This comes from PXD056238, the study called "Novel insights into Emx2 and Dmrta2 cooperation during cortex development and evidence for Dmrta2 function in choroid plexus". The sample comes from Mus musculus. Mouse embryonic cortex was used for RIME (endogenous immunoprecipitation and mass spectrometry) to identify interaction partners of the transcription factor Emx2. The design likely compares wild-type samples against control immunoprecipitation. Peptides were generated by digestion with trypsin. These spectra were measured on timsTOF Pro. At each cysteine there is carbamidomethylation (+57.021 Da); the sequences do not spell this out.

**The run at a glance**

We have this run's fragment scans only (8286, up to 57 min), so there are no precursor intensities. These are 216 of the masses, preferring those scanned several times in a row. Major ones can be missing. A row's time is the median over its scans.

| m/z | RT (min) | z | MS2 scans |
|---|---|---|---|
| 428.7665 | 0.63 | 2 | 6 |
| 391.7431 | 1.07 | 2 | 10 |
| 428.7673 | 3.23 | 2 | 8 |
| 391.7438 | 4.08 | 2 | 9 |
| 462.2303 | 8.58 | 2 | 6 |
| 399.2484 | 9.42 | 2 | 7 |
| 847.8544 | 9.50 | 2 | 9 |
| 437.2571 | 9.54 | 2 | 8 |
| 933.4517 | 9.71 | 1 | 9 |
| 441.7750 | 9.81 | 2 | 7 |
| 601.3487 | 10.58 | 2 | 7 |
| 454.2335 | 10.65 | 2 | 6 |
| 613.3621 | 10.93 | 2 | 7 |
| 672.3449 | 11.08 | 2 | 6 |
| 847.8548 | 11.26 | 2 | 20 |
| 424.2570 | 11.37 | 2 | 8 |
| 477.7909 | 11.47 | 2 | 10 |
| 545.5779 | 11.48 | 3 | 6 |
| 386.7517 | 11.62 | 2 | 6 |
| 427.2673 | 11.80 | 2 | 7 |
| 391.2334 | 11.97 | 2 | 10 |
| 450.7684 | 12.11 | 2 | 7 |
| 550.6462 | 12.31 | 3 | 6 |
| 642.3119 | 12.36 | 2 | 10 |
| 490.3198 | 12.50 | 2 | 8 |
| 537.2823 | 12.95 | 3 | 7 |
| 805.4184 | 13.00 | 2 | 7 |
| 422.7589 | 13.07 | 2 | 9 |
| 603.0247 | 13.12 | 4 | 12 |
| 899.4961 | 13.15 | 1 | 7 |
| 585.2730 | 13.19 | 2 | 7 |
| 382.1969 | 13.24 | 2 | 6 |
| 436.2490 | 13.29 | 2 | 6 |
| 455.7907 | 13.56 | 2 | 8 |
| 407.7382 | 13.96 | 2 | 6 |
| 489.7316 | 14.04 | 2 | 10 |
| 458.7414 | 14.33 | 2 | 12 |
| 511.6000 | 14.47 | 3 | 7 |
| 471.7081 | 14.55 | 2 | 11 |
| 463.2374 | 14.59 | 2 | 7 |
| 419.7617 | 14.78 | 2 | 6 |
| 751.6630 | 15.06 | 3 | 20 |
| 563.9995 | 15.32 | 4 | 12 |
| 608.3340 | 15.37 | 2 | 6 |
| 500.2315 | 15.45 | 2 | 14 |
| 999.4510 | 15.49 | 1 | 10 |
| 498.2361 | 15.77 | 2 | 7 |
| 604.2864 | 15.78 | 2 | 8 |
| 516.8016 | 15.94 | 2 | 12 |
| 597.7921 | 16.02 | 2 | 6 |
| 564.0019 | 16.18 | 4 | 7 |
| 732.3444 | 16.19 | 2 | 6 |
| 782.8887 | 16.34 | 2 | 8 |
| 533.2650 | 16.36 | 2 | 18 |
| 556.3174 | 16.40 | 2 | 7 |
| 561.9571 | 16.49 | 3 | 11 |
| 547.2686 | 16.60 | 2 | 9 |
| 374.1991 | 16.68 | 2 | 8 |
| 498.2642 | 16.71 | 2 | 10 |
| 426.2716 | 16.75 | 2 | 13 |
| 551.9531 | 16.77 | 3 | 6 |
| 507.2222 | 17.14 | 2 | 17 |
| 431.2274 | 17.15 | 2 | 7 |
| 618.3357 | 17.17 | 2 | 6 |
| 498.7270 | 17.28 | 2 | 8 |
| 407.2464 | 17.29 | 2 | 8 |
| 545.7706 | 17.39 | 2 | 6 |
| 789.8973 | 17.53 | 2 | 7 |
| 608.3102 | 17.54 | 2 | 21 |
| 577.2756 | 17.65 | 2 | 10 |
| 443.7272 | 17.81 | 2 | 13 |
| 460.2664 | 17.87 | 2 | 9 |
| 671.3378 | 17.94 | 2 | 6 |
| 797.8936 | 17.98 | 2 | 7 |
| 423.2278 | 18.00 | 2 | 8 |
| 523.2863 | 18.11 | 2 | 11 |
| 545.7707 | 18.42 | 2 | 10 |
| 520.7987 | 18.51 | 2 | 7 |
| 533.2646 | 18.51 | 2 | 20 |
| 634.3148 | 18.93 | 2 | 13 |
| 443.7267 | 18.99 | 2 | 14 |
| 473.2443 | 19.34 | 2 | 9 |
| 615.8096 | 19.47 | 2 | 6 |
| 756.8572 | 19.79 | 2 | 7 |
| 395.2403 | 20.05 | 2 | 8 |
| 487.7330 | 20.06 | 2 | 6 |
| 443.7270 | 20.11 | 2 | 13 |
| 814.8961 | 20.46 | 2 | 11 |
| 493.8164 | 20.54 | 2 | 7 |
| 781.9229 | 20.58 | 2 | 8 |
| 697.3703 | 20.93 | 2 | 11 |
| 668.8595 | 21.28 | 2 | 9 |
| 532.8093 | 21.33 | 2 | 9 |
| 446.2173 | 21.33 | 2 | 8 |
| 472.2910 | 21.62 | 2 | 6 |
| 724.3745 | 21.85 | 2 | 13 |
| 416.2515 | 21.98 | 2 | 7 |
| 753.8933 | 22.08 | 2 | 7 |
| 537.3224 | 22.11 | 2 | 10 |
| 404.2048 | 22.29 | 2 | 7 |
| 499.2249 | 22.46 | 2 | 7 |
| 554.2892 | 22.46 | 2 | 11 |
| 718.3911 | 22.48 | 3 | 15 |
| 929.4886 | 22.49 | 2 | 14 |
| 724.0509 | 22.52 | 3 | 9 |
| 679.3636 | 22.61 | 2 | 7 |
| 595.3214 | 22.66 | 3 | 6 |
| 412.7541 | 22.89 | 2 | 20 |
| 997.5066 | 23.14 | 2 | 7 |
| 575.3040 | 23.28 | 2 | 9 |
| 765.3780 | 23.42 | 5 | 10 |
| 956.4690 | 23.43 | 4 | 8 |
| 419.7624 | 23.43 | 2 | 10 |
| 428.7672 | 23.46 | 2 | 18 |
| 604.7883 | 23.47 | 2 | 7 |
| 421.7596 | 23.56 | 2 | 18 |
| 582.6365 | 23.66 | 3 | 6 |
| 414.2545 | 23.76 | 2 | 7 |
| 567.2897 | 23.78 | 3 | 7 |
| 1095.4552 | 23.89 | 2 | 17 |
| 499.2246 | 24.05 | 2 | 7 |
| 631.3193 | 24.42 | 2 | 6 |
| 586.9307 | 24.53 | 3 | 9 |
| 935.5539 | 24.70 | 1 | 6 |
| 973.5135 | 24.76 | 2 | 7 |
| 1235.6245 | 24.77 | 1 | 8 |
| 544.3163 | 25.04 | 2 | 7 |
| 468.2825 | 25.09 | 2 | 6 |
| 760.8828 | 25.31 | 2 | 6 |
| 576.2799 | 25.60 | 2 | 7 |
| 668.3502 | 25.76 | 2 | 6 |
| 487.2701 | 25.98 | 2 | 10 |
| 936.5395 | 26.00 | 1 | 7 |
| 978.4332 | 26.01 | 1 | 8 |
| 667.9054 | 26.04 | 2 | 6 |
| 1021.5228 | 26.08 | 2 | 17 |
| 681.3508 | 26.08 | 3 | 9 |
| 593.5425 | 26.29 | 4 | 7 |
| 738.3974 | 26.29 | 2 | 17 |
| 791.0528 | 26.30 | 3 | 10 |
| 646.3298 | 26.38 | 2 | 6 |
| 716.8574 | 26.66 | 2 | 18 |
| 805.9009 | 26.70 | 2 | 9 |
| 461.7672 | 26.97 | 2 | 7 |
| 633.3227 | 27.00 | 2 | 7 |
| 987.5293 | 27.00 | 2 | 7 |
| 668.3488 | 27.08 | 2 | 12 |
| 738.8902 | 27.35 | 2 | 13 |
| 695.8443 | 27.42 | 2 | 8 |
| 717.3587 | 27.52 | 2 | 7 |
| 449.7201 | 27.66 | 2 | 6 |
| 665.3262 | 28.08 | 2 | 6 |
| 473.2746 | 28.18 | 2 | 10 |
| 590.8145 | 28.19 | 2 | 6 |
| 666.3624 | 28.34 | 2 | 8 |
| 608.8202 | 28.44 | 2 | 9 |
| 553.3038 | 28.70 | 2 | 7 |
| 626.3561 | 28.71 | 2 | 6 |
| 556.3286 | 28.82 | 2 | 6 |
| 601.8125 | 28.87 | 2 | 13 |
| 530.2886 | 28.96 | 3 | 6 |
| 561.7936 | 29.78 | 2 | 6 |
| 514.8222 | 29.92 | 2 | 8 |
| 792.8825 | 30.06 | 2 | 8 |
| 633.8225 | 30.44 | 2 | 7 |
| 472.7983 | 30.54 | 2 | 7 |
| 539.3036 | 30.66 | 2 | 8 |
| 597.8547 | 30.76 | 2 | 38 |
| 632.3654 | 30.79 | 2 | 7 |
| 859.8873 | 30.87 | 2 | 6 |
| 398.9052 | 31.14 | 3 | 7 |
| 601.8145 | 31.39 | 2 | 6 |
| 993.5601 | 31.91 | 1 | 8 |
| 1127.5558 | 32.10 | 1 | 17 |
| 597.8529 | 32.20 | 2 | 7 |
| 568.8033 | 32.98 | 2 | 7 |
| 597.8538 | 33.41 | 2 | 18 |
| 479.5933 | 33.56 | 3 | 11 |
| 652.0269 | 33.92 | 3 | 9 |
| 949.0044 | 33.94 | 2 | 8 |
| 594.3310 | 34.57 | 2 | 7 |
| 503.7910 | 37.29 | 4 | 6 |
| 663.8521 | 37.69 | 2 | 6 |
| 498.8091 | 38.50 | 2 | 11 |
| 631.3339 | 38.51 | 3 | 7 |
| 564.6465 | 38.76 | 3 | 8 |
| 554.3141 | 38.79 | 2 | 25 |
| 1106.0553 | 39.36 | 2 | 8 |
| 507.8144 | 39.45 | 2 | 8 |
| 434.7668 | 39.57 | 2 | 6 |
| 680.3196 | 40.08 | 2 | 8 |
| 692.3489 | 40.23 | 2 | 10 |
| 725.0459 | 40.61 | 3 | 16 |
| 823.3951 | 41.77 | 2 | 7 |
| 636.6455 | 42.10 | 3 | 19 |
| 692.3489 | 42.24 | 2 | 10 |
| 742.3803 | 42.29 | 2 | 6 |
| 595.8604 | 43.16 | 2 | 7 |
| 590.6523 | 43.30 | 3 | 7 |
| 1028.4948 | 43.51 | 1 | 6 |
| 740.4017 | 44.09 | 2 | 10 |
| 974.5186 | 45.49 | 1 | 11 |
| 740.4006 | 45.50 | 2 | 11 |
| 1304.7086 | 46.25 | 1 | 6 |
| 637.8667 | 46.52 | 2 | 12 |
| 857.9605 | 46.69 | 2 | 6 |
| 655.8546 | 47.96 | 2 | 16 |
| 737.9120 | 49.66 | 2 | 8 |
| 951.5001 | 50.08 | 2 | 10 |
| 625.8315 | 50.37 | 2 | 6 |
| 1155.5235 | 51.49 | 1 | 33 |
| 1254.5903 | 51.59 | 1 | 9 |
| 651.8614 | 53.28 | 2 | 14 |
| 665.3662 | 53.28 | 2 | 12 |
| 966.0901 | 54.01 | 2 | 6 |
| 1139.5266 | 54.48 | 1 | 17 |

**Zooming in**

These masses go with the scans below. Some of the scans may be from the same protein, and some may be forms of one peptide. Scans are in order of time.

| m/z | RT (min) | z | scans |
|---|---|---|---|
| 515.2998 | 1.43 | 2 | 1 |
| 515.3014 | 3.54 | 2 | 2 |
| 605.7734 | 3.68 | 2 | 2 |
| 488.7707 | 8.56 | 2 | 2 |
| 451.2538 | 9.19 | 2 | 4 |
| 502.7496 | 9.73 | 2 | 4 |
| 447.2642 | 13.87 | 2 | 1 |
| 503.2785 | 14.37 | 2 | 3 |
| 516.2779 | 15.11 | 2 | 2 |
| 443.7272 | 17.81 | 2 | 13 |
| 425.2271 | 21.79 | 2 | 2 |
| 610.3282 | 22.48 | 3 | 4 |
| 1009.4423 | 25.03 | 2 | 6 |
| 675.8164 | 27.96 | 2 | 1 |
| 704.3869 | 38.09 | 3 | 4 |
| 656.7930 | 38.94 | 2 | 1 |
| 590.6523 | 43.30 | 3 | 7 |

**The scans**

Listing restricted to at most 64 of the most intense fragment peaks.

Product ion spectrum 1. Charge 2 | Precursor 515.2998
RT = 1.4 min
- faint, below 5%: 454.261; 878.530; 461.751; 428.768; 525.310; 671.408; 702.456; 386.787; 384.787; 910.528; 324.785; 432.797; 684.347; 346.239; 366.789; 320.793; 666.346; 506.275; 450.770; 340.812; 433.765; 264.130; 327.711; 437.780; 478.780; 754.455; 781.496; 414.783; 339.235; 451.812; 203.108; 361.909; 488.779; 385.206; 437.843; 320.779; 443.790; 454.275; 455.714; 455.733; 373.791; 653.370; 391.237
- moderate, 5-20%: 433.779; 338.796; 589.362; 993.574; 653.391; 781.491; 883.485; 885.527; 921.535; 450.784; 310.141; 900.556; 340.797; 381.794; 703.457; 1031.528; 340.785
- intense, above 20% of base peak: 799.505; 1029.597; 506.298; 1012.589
Peak identities:
b(3)-H2O 310.141
y(3) 346.239
y(8)^2+ 450.784
prec-H2O^2+ 506.298
y(5) 589.362
b(6)-H2O 666.346
b(6) 684.347
y(6) 702.456
y(7)-H2O 781.491
y(7) 799.505
b(8) 883.485
y(8) 900.556
prec 1029.597
Leading candidate: ETPLKDAKK (very high)

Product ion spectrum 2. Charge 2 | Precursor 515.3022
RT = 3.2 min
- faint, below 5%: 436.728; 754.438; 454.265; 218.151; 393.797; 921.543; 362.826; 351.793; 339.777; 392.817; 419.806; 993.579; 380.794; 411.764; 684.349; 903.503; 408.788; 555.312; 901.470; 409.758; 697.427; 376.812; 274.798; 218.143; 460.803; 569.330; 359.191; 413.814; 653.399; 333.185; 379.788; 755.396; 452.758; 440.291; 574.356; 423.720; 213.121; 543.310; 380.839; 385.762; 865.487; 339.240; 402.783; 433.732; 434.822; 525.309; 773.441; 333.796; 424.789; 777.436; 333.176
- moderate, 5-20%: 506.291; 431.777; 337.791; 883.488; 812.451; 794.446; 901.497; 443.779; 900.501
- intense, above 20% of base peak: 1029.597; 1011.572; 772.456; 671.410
Peak identities:
y(2) 218.151
y(3) 333.176
int. PLK 339.240
b(3) 359.191
b(8)-NH3^2+ 433.732
int. PLKD 454.265
prec-H2O^2+ 506.291
b(5) 569.330
y(5) 574.356
y(6)-H2O 653.399
y(6) 671.410
b(6) 697.427
y(7)-H2O 754.438
y(7) 772.456
b(7)-H2O 794.446
b(7) 812.451
b(8)-H2O 865.487
b(8) 883.488
y(8) 901.497
prec 1029.597
Leading candidate: KETPLKDAK (very high)

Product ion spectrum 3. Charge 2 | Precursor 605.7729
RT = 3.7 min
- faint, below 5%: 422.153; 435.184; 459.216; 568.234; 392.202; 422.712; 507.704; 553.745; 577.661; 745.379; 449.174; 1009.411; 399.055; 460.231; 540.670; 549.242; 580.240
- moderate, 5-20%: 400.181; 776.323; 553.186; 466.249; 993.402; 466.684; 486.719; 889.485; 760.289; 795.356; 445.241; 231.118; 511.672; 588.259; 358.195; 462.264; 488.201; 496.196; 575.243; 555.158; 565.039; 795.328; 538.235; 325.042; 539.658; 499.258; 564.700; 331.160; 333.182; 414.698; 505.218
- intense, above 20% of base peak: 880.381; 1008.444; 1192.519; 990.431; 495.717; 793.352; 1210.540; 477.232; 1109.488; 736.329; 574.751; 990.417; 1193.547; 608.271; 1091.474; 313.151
Peak identities:
b(3)-H2O 313.151
b(3) 331.160
y(3) 333.182
b(4)-H2O 400.181
y(5)-H2O 459.216
y(5) 477.232
y(10)-H2O^2+ 495.717
y(6) 608.271
y(7) 736.329
y(8)-NH3 776.323
y(8) 793.352
y(9) 880.381
y(10)-H2O 990.431
y(10) 1008.444
y(11)-H2O 1091.474
y(11) 1109.488
prec 1210.540
Leading candidate: TTQSGQMSGEGK (very high)

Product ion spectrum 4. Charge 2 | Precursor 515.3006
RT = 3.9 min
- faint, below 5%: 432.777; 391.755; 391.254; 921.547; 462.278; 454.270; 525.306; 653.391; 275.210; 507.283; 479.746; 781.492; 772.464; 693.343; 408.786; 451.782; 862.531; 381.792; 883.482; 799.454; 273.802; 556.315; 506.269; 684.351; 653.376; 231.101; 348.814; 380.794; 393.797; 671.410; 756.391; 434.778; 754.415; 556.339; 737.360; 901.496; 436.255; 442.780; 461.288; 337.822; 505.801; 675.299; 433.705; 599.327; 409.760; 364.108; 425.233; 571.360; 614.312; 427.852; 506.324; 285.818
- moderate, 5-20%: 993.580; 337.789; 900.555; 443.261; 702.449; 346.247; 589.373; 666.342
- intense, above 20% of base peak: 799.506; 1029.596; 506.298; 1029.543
Same precursor as scan 1, but 2 min later. Shared peaks include scan 1's b(6), b(8), y(3), y(5), y(6), y(7) and y(8).
Peak identities:
b(2) 231.101
y(2) 275.210
y(3) 346.247
y(7)-H2O^2+ 391.254
y(7)-H2O^2+ isotope 391.755
y(4)-H2O 443.261
int. PLKD 454.270
prec-H2O^2+ 506.298
int. PLKDA 525.306
y(5)-H2O 571.360
y(5) 589.373
b(6)-H2O 666.342
b(6) 684.351
y(6) 702.449
y(7)-H2O 781.492
y(7) 799.506
b(8) 883.482
y(8) 900.555
prec 1029.596
Leading candidate: ETPLKDAKK (very high)

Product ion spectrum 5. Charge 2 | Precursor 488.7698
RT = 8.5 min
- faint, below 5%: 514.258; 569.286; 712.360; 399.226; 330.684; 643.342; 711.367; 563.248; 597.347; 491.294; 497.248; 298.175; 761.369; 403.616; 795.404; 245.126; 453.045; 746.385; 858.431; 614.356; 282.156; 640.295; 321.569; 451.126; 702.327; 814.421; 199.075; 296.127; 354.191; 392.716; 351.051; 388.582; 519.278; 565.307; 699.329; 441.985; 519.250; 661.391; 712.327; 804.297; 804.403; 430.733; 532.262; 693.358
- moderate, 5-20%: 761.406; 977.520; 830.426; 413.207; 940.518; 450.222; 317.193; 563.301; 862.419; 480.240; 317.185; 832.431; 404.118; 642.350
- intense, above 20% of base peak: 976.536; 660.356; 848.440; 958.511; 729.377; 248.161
Peak identities:
y(2) 248.161
y(5)^2+ 282.156
int. PLS 298.175
b(3) 317.185
y(6)^2+ 330.684
int. STPL 399.226
int. PLSD 413.207
y(4) 450.222
y(5) 563.301
b(6) 614.356
y(6)-H2O 642.350
y(6)-NH3 643.342
y(6) 660.356
b(7)-H2O 711.367
b(7)-NH3 712.360
b(7) 729.377
y(7) 761.406
b(8) 830.426
y(8) 848.440
prec 976.536
Leading candidate: KSTPLSDTK (very high)

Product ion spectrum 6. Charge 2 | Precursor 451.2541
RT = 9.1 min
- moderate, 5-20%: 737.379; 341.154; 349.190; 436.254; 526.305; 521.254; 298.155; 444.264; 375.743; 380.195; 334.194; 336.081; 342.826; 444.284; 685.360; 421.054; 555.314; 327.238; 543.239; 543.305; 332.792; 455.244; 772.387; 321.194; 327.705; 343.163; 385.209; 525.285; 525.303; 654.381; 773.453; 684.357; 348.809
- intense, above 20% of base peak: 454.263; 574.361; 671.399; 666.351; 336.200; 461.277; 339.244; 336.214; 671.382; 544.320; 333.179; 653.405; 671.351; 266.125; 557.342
Relative to scan 1, this peptide measures about 128.09 Da lighter. Shared peaks include scan 1's b(6). Moved by the same mass: scan 1's y(5) to 461.277 (y(4) here), y(6) to 574.361 (y(5) here), y(7) to 671.399 (y(6) here).
Peak identities:
y(3) 333.179
y(6)^2+ 336.214
int. PLK 339.244
y(4) 461.277
int. PLKDA 525.303
y(5)-NH3 557.342
y(5) 574.361
y(6)-H2O 653.405
y(6)-NH3 654.381
b(6)-H2O 666.351
y(6) 671.399
b(6) 684.357
b(7)-H2O 737.379
Leading candidate: ETPLKDAK (very high)

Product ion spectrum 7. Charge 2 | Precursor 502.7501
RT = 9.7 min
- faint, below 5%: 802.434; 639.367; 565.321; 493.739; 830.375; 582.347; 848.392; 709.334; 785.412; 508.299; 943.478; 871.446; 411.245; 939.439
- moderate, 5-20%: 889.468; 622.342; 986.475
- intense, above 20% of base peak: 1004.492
Peak identities:
y(3)-NH3 411.245
prec-H2O^2+ 493.739
y(4)-NH3 508.299
y(5)-NH3 565.321
y(5) 582.347
y(6)-NH3 622.342
y(6) 639.367
y(7)-NH3 785.412
y(7) 802.434
b(8) 830.375
y(8)-H2O 871.446
y(8) 889.468
prec 1004.492
Leading candidate: DSYGGPPRR (very high)

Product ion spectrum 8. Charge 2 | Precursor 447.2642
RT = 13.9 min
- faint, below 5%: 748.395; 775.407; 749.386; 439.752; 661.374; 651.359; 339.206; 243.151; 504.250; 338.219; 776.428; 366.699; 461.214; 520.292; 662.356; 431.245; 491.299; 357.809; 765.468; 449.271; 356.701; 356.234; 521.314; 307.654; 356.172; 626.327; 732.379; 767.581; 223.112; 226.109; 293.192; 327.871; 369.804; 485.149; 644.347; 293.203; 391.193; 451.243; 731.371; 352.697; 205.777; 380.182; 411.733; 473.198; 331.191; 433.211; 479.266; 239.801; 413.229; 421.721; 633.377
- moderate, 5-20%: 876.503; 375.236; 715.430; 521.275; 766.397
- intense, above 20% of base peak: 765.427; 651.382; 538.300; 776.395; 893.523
Peak identities:
b(3)-H2O 338.219
b(3)-NH3 339.206
b(3) 356.234
y(3) 375.236
y(4)-H2O 520.292
y(4)-NH3 521.275
y(4) 538.300
y(5)-H2O 633.377
y(5) 651.382
y(6)-NH3 748.395
y(6) 765.427
prec 893.523
Leading candidate: KNIYSIR (very high)

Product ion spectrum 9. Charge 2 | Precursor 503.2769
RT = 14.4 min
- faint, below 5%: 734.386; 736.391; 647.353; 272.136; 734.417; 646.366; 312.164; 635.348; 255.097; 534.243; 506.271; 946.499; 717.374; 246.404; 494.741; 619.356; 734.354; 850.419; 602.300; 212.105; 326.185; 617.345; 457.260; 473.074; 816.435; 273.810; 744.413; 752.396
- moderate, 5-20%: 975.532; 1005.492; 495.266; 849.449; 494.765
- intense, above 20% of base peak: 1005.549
Peak identities:
b(2) 272.136
prec-NH3^2+ 494.765
prec-NH3^2+ isotope 495.266
y(5)-H2O 617.345
a(5) 619.356
y(5) 635.348
b(5) 647.353
b(6) 734.386
y(6) 734.417
y(7) 849.449
prec 1005.549
Leading candidate: RDVYLSPR (high)

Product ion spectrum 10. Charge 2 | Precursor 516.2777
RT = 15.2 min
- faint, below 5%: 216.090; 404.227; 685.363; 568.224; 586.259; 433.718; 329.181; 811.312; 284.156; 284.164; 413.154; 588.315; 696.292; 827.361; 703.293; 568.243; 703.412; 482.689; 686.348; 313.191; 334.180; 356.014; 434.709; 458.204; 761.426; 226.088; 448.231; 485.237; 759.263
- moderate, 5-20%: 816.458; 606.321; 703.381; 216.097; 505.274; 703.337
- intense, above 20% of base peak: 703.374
Peak identities:
b(2) 216.097
b(3) 329.181
y(4) 404.227
y(5) 505.274
y(6)-H2O 588.315
y(6) 606.321
y(7)-H2O 685.363
y(7)-NH3 686.348
y(7) 703.374
y(8) 816.458
Leading candidate: TNLPTTSAAR (very high)

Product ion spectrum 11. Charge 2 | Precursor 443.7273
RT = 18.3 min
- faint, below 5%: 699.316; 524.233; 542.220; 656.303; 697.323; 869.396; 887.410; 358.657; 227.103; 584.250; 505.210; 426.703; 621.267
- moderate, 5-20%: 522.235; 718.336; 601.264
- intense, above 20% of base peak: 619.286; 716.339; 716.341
Peak identities:
y(4)-NH3 505.210
y(4) 522.235
y(5) 619.286
y(6)-NH3 699.316
y(6) 716.339
Leading candidate: GLPPSMER (high)

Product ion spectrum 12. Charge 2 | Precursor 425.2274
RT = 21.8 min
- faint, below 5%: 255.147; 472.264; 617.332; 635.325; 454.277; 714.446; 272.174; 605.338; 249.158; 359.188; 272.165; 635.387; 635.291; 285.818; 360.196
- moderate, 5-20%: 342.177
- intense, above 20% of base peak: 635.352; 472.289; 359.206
Peak identities:
y(2)-NH3 255.147
y(2) 272.174
y(3)-NH3 342.177
y(3) 359.206
y(4)-H2O 454.277
y(4) 472.289
y(5)-H2O 617.332
y(5) 635.352
Leading candidate: DVYLSPR (very high)

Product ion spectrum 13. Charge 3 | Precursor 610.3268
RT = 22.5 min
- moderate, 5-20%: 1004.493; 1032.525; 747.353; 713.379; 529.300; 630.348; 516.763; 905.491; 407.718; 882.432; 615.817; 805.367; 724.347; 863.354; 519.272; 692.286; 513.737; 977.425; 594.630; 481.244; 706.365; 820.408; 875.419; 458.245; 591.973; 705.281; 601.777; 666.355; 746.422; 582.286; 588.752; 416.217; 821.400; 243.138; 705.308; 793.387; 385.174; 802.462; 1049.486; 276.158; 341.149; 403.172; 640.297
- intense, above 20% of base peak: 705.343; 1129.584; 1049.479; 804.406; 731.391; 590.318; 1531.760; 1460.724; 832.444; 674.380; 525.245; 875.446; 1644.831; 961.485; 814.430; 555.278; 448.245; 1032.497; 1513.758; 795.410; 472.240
Peak identities:
y(9)-H2O^2+ 407.718
y(11)^2+ 516.763
y(13)^2+ 615.817
y(7) 674.380
y(9)-H2O 814.430
y(9) 832.444
y(11) 1032.525
y(12) 1129.584
y(15) 1460.724
y(16)-H2O 1513.758
y(16) 1531.760
y(17) 1644.831
Leading candidate: ALLATETPEASAPGTSGKK (high)

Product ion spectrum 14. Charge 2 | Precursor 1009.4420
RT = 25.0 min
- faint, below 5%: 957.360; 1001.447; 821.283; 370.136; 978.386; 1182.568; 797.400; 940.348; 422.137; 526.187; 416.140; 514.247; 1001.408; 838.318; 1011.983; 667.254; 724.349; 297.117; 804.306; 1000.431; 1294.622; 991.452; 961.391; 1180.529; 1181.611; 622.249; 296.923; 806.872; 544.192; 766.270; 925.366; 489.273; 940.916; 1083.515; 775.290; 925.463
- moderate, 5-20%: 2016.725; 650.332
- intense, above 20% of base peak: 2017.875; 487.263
Peak identities:
y(4) 487.263
y(5) 650.332
b(8) 667.254
y(6) 797.400
y(15)^2+ 806.872
b(10) 838.318
y(7) 925.463
y(9) 1083.515
y(11) 1294.622
Leading candidate: SGSSSSSSGNPASQFYPQSR (high)

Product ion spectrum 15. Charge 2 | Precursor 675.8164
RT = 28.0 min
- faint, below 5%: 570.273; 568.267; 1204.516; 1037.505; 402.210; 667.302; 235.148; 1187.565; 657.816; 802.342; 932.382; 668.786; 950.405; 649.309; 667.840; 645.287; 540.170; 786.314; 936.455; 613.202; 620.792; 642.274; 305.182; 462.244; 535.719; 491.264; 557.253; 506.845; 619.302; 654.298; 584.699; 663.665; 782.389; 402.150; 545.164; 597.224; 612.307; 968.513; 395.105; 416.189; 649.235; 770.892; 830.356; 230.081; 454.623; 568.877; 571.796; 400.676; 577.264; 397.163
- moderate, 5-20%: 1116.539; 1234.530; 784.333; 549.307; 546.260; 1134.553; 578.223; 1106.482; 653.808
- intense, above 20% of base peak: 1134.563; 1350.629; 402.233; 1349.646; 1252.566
Peak identities:
y(3) 305.182
y(4) 402.233
y(5) 549.307
prec-NH3^2+ 667.302
b(7)-H2O 784.333
b(7) 802.342
b(8)-NH3 932.382
y(8) 936.455
y(9) 1037.505
y(10)-H2O 1116.539
y(10) 1134.563
b(11) 1204.516
prec 1350.629
Leading candidate: ESPTCNLFPASK (high)

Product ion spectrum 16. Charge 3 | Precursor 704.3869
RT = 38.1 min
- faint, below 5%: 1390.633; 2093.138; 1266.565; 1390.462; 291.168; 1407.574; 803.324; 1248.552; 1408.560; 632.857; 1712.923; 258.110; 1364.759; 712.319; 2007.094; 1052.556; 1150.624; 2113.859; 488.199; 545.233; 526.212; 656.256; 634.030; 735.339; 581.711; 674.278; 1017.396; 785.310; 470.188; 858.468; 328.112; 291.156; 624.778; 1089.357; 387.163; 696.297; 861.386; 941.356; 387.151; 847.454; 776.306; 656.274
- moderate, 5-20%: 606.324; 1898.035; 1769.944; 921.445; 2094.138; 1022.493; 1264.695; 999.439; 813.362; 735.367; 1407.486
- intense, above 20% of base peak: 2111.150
Peak identities:
b(12)^2+ 632.857
y(7) 847.454
b(10) 1052.556
b(12) 1264.695
y(15) 1712.923
y(16) 1769.944
y(17) 1898.035
prec 2111.150
Leading candidate: NVKGPVREGDVLTLLESER (high)

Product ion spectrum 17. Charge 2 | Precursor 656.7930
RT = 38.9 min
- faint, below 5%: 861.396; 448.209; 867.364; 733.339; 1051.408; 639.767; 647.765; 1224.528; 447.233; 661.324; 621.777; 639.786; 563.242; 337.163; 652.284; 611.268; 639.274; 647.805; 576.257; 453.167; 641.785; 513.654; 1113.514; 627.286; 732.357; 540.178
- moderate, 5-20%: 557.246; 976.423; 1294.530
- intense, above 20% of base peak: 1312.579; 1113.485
Peak identities:
b(3) 337.163
y(9)^2+ 557.246
y(8) 976.423
y(9) 1113.485
y(10)-NH3 1224.528
prec 1312.579
Leading candidate: AQHELDDAEER (low)

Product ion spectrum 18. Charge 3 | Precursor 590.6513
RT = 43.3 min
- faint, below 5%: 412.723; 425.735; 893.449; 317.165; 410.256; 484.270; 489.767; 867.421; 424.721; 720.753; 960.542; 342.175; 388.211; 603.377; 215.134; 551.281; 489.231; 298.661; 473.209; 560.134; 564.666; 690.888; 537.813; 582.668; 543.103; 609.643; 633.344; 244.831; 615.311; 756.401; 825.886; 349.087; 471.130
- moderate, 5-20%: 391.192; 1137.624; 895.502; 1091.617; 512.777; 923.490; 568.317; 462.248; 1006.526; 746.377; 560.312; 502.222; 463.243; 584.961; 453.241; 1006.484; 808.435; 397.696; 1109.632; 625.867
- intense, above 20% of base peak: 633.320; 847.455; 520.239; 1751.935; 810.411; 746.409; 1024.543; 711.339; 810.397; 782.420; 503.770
Against scan 16, this peptide measures about 341.21 Da lighter. Shared peaks include that scan's y(7). Shifted by that mass, divided by the ion's charge: scan 16's b(10) to 711.339 (b(7) here), b(12) to 923.490 (b(9) here), b(12)^2+ to 462.248 (b(9)^2+ here).
Peak identities:
b(6)^2+ 298.661
y(5)^2+ 317.165
y(3) 391.192
b(4) 410.256
b(9)-H2O^2+ 453.241
b(9)^2+ 462.248
y(4)-H2O 502.222
b(10)-H2O^2+ 503.770
b(10)^2+ 512.777
y(4) 520.239
b(11)-H2O^2+ 560.312
y(5)-H2O 615.311
b(12)^2+ 625.867
y(5) 633.320
b(7) 711.339
y(6) 746.409
a(8) 782.420
y(14)^2+ 808.435
b(8) 810.411
y(7) 847.455
a(9) 895.502
b(9) 923.490
y(8) 960.542
b(10)-H2O 1006.526
b(10) 1024.543
a(11) 1109.632
b(11) 1137.624
Leading candidate: GPVREGDVLTLLESER (very high)

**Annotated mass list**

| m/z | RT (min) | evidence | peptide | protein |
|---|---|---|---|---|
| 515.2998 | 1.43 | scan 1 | ETPLKDAKK | Map1b |
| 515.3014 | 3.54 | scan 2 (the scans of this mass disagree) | KETPLKDAK | Map1b |
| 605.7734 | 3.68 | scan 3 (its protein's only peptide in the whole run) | TTQSGQMSGEGK | Cpsf6 (rests on one peptide) |
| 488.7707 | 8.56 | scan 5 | KSTPLSDTK | Map1b |
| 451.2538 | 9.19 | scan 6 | ETPLKDAK | Map1b |
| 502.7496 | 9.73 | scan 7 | DSYGGPPRR | Rbmxl1 |
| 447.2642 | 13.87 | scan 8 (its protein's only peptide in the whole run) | KNIYSIR | spa of Staphylococcus aureus, a contaminant (rests on one peptide) |
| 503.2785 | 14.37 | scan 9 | RDVYLSPR | Rbmxl1 (or a close relative) |
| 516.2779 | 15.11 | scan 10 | TNLPTTSAAR | Psrc1 |
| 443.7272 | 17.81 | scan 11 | GLPPSMER | Rbmxl1 (or a close relative) |
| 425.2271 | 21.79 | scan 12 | DVYLSPR | Rbmxl1 (or a close relative) |
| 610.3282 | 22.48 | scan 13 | ALLATETPEASAPGTSGKK | Rsl1d1 |
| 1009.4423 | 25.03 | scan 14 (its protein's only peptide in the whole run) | SGSSSSSSGNPASQFYPQSR | Kif3b (rests on one peptide) |
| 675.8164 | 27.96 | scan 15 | ESPTCNLFPASK | Psrc1 |
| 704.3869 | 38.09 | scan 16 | NVKGPVREGDVLTLLESER | Rps28 |
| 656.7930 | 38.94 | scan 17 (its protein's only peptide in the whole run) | AQHELDDAEER (uncertain) | Myh7b, if the peptide is right (rests on one peptide) |
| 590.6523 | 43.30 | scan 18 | GPVREGDVLTLLESER | Rps28 |

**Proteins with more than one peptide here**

- Scans 1, 2, 4, 5 and 6: 4 peptides of Microtubule-associated protein 1B (Map1b, P14873). These scans cover residues 700-709 and 739-747 of its 2464 residues.
- Scans 7, 9, 11 and 12: 4 peptides of RNA binding motif protein, X-linked-like-1 (Rbmxl1, Q91VM5). These scans cover residues 185-193, 200-207 and 345-352 of its 388 residues. 3 of the peptides could also come from a close relative.
- Scans 10 and 15: 2 peptides of Proline/serine-rich coiled-coil protein 1 (Psrc1, Q9D0P7). These scans cover residues 173-184 and 296-305 of its 329 residues.
- Scans 16 and 18: 2 peptides of Small ribosomal subunit protein eS28 (Rps28, P62858). These scans cover residues 45-63 of its 69 residues.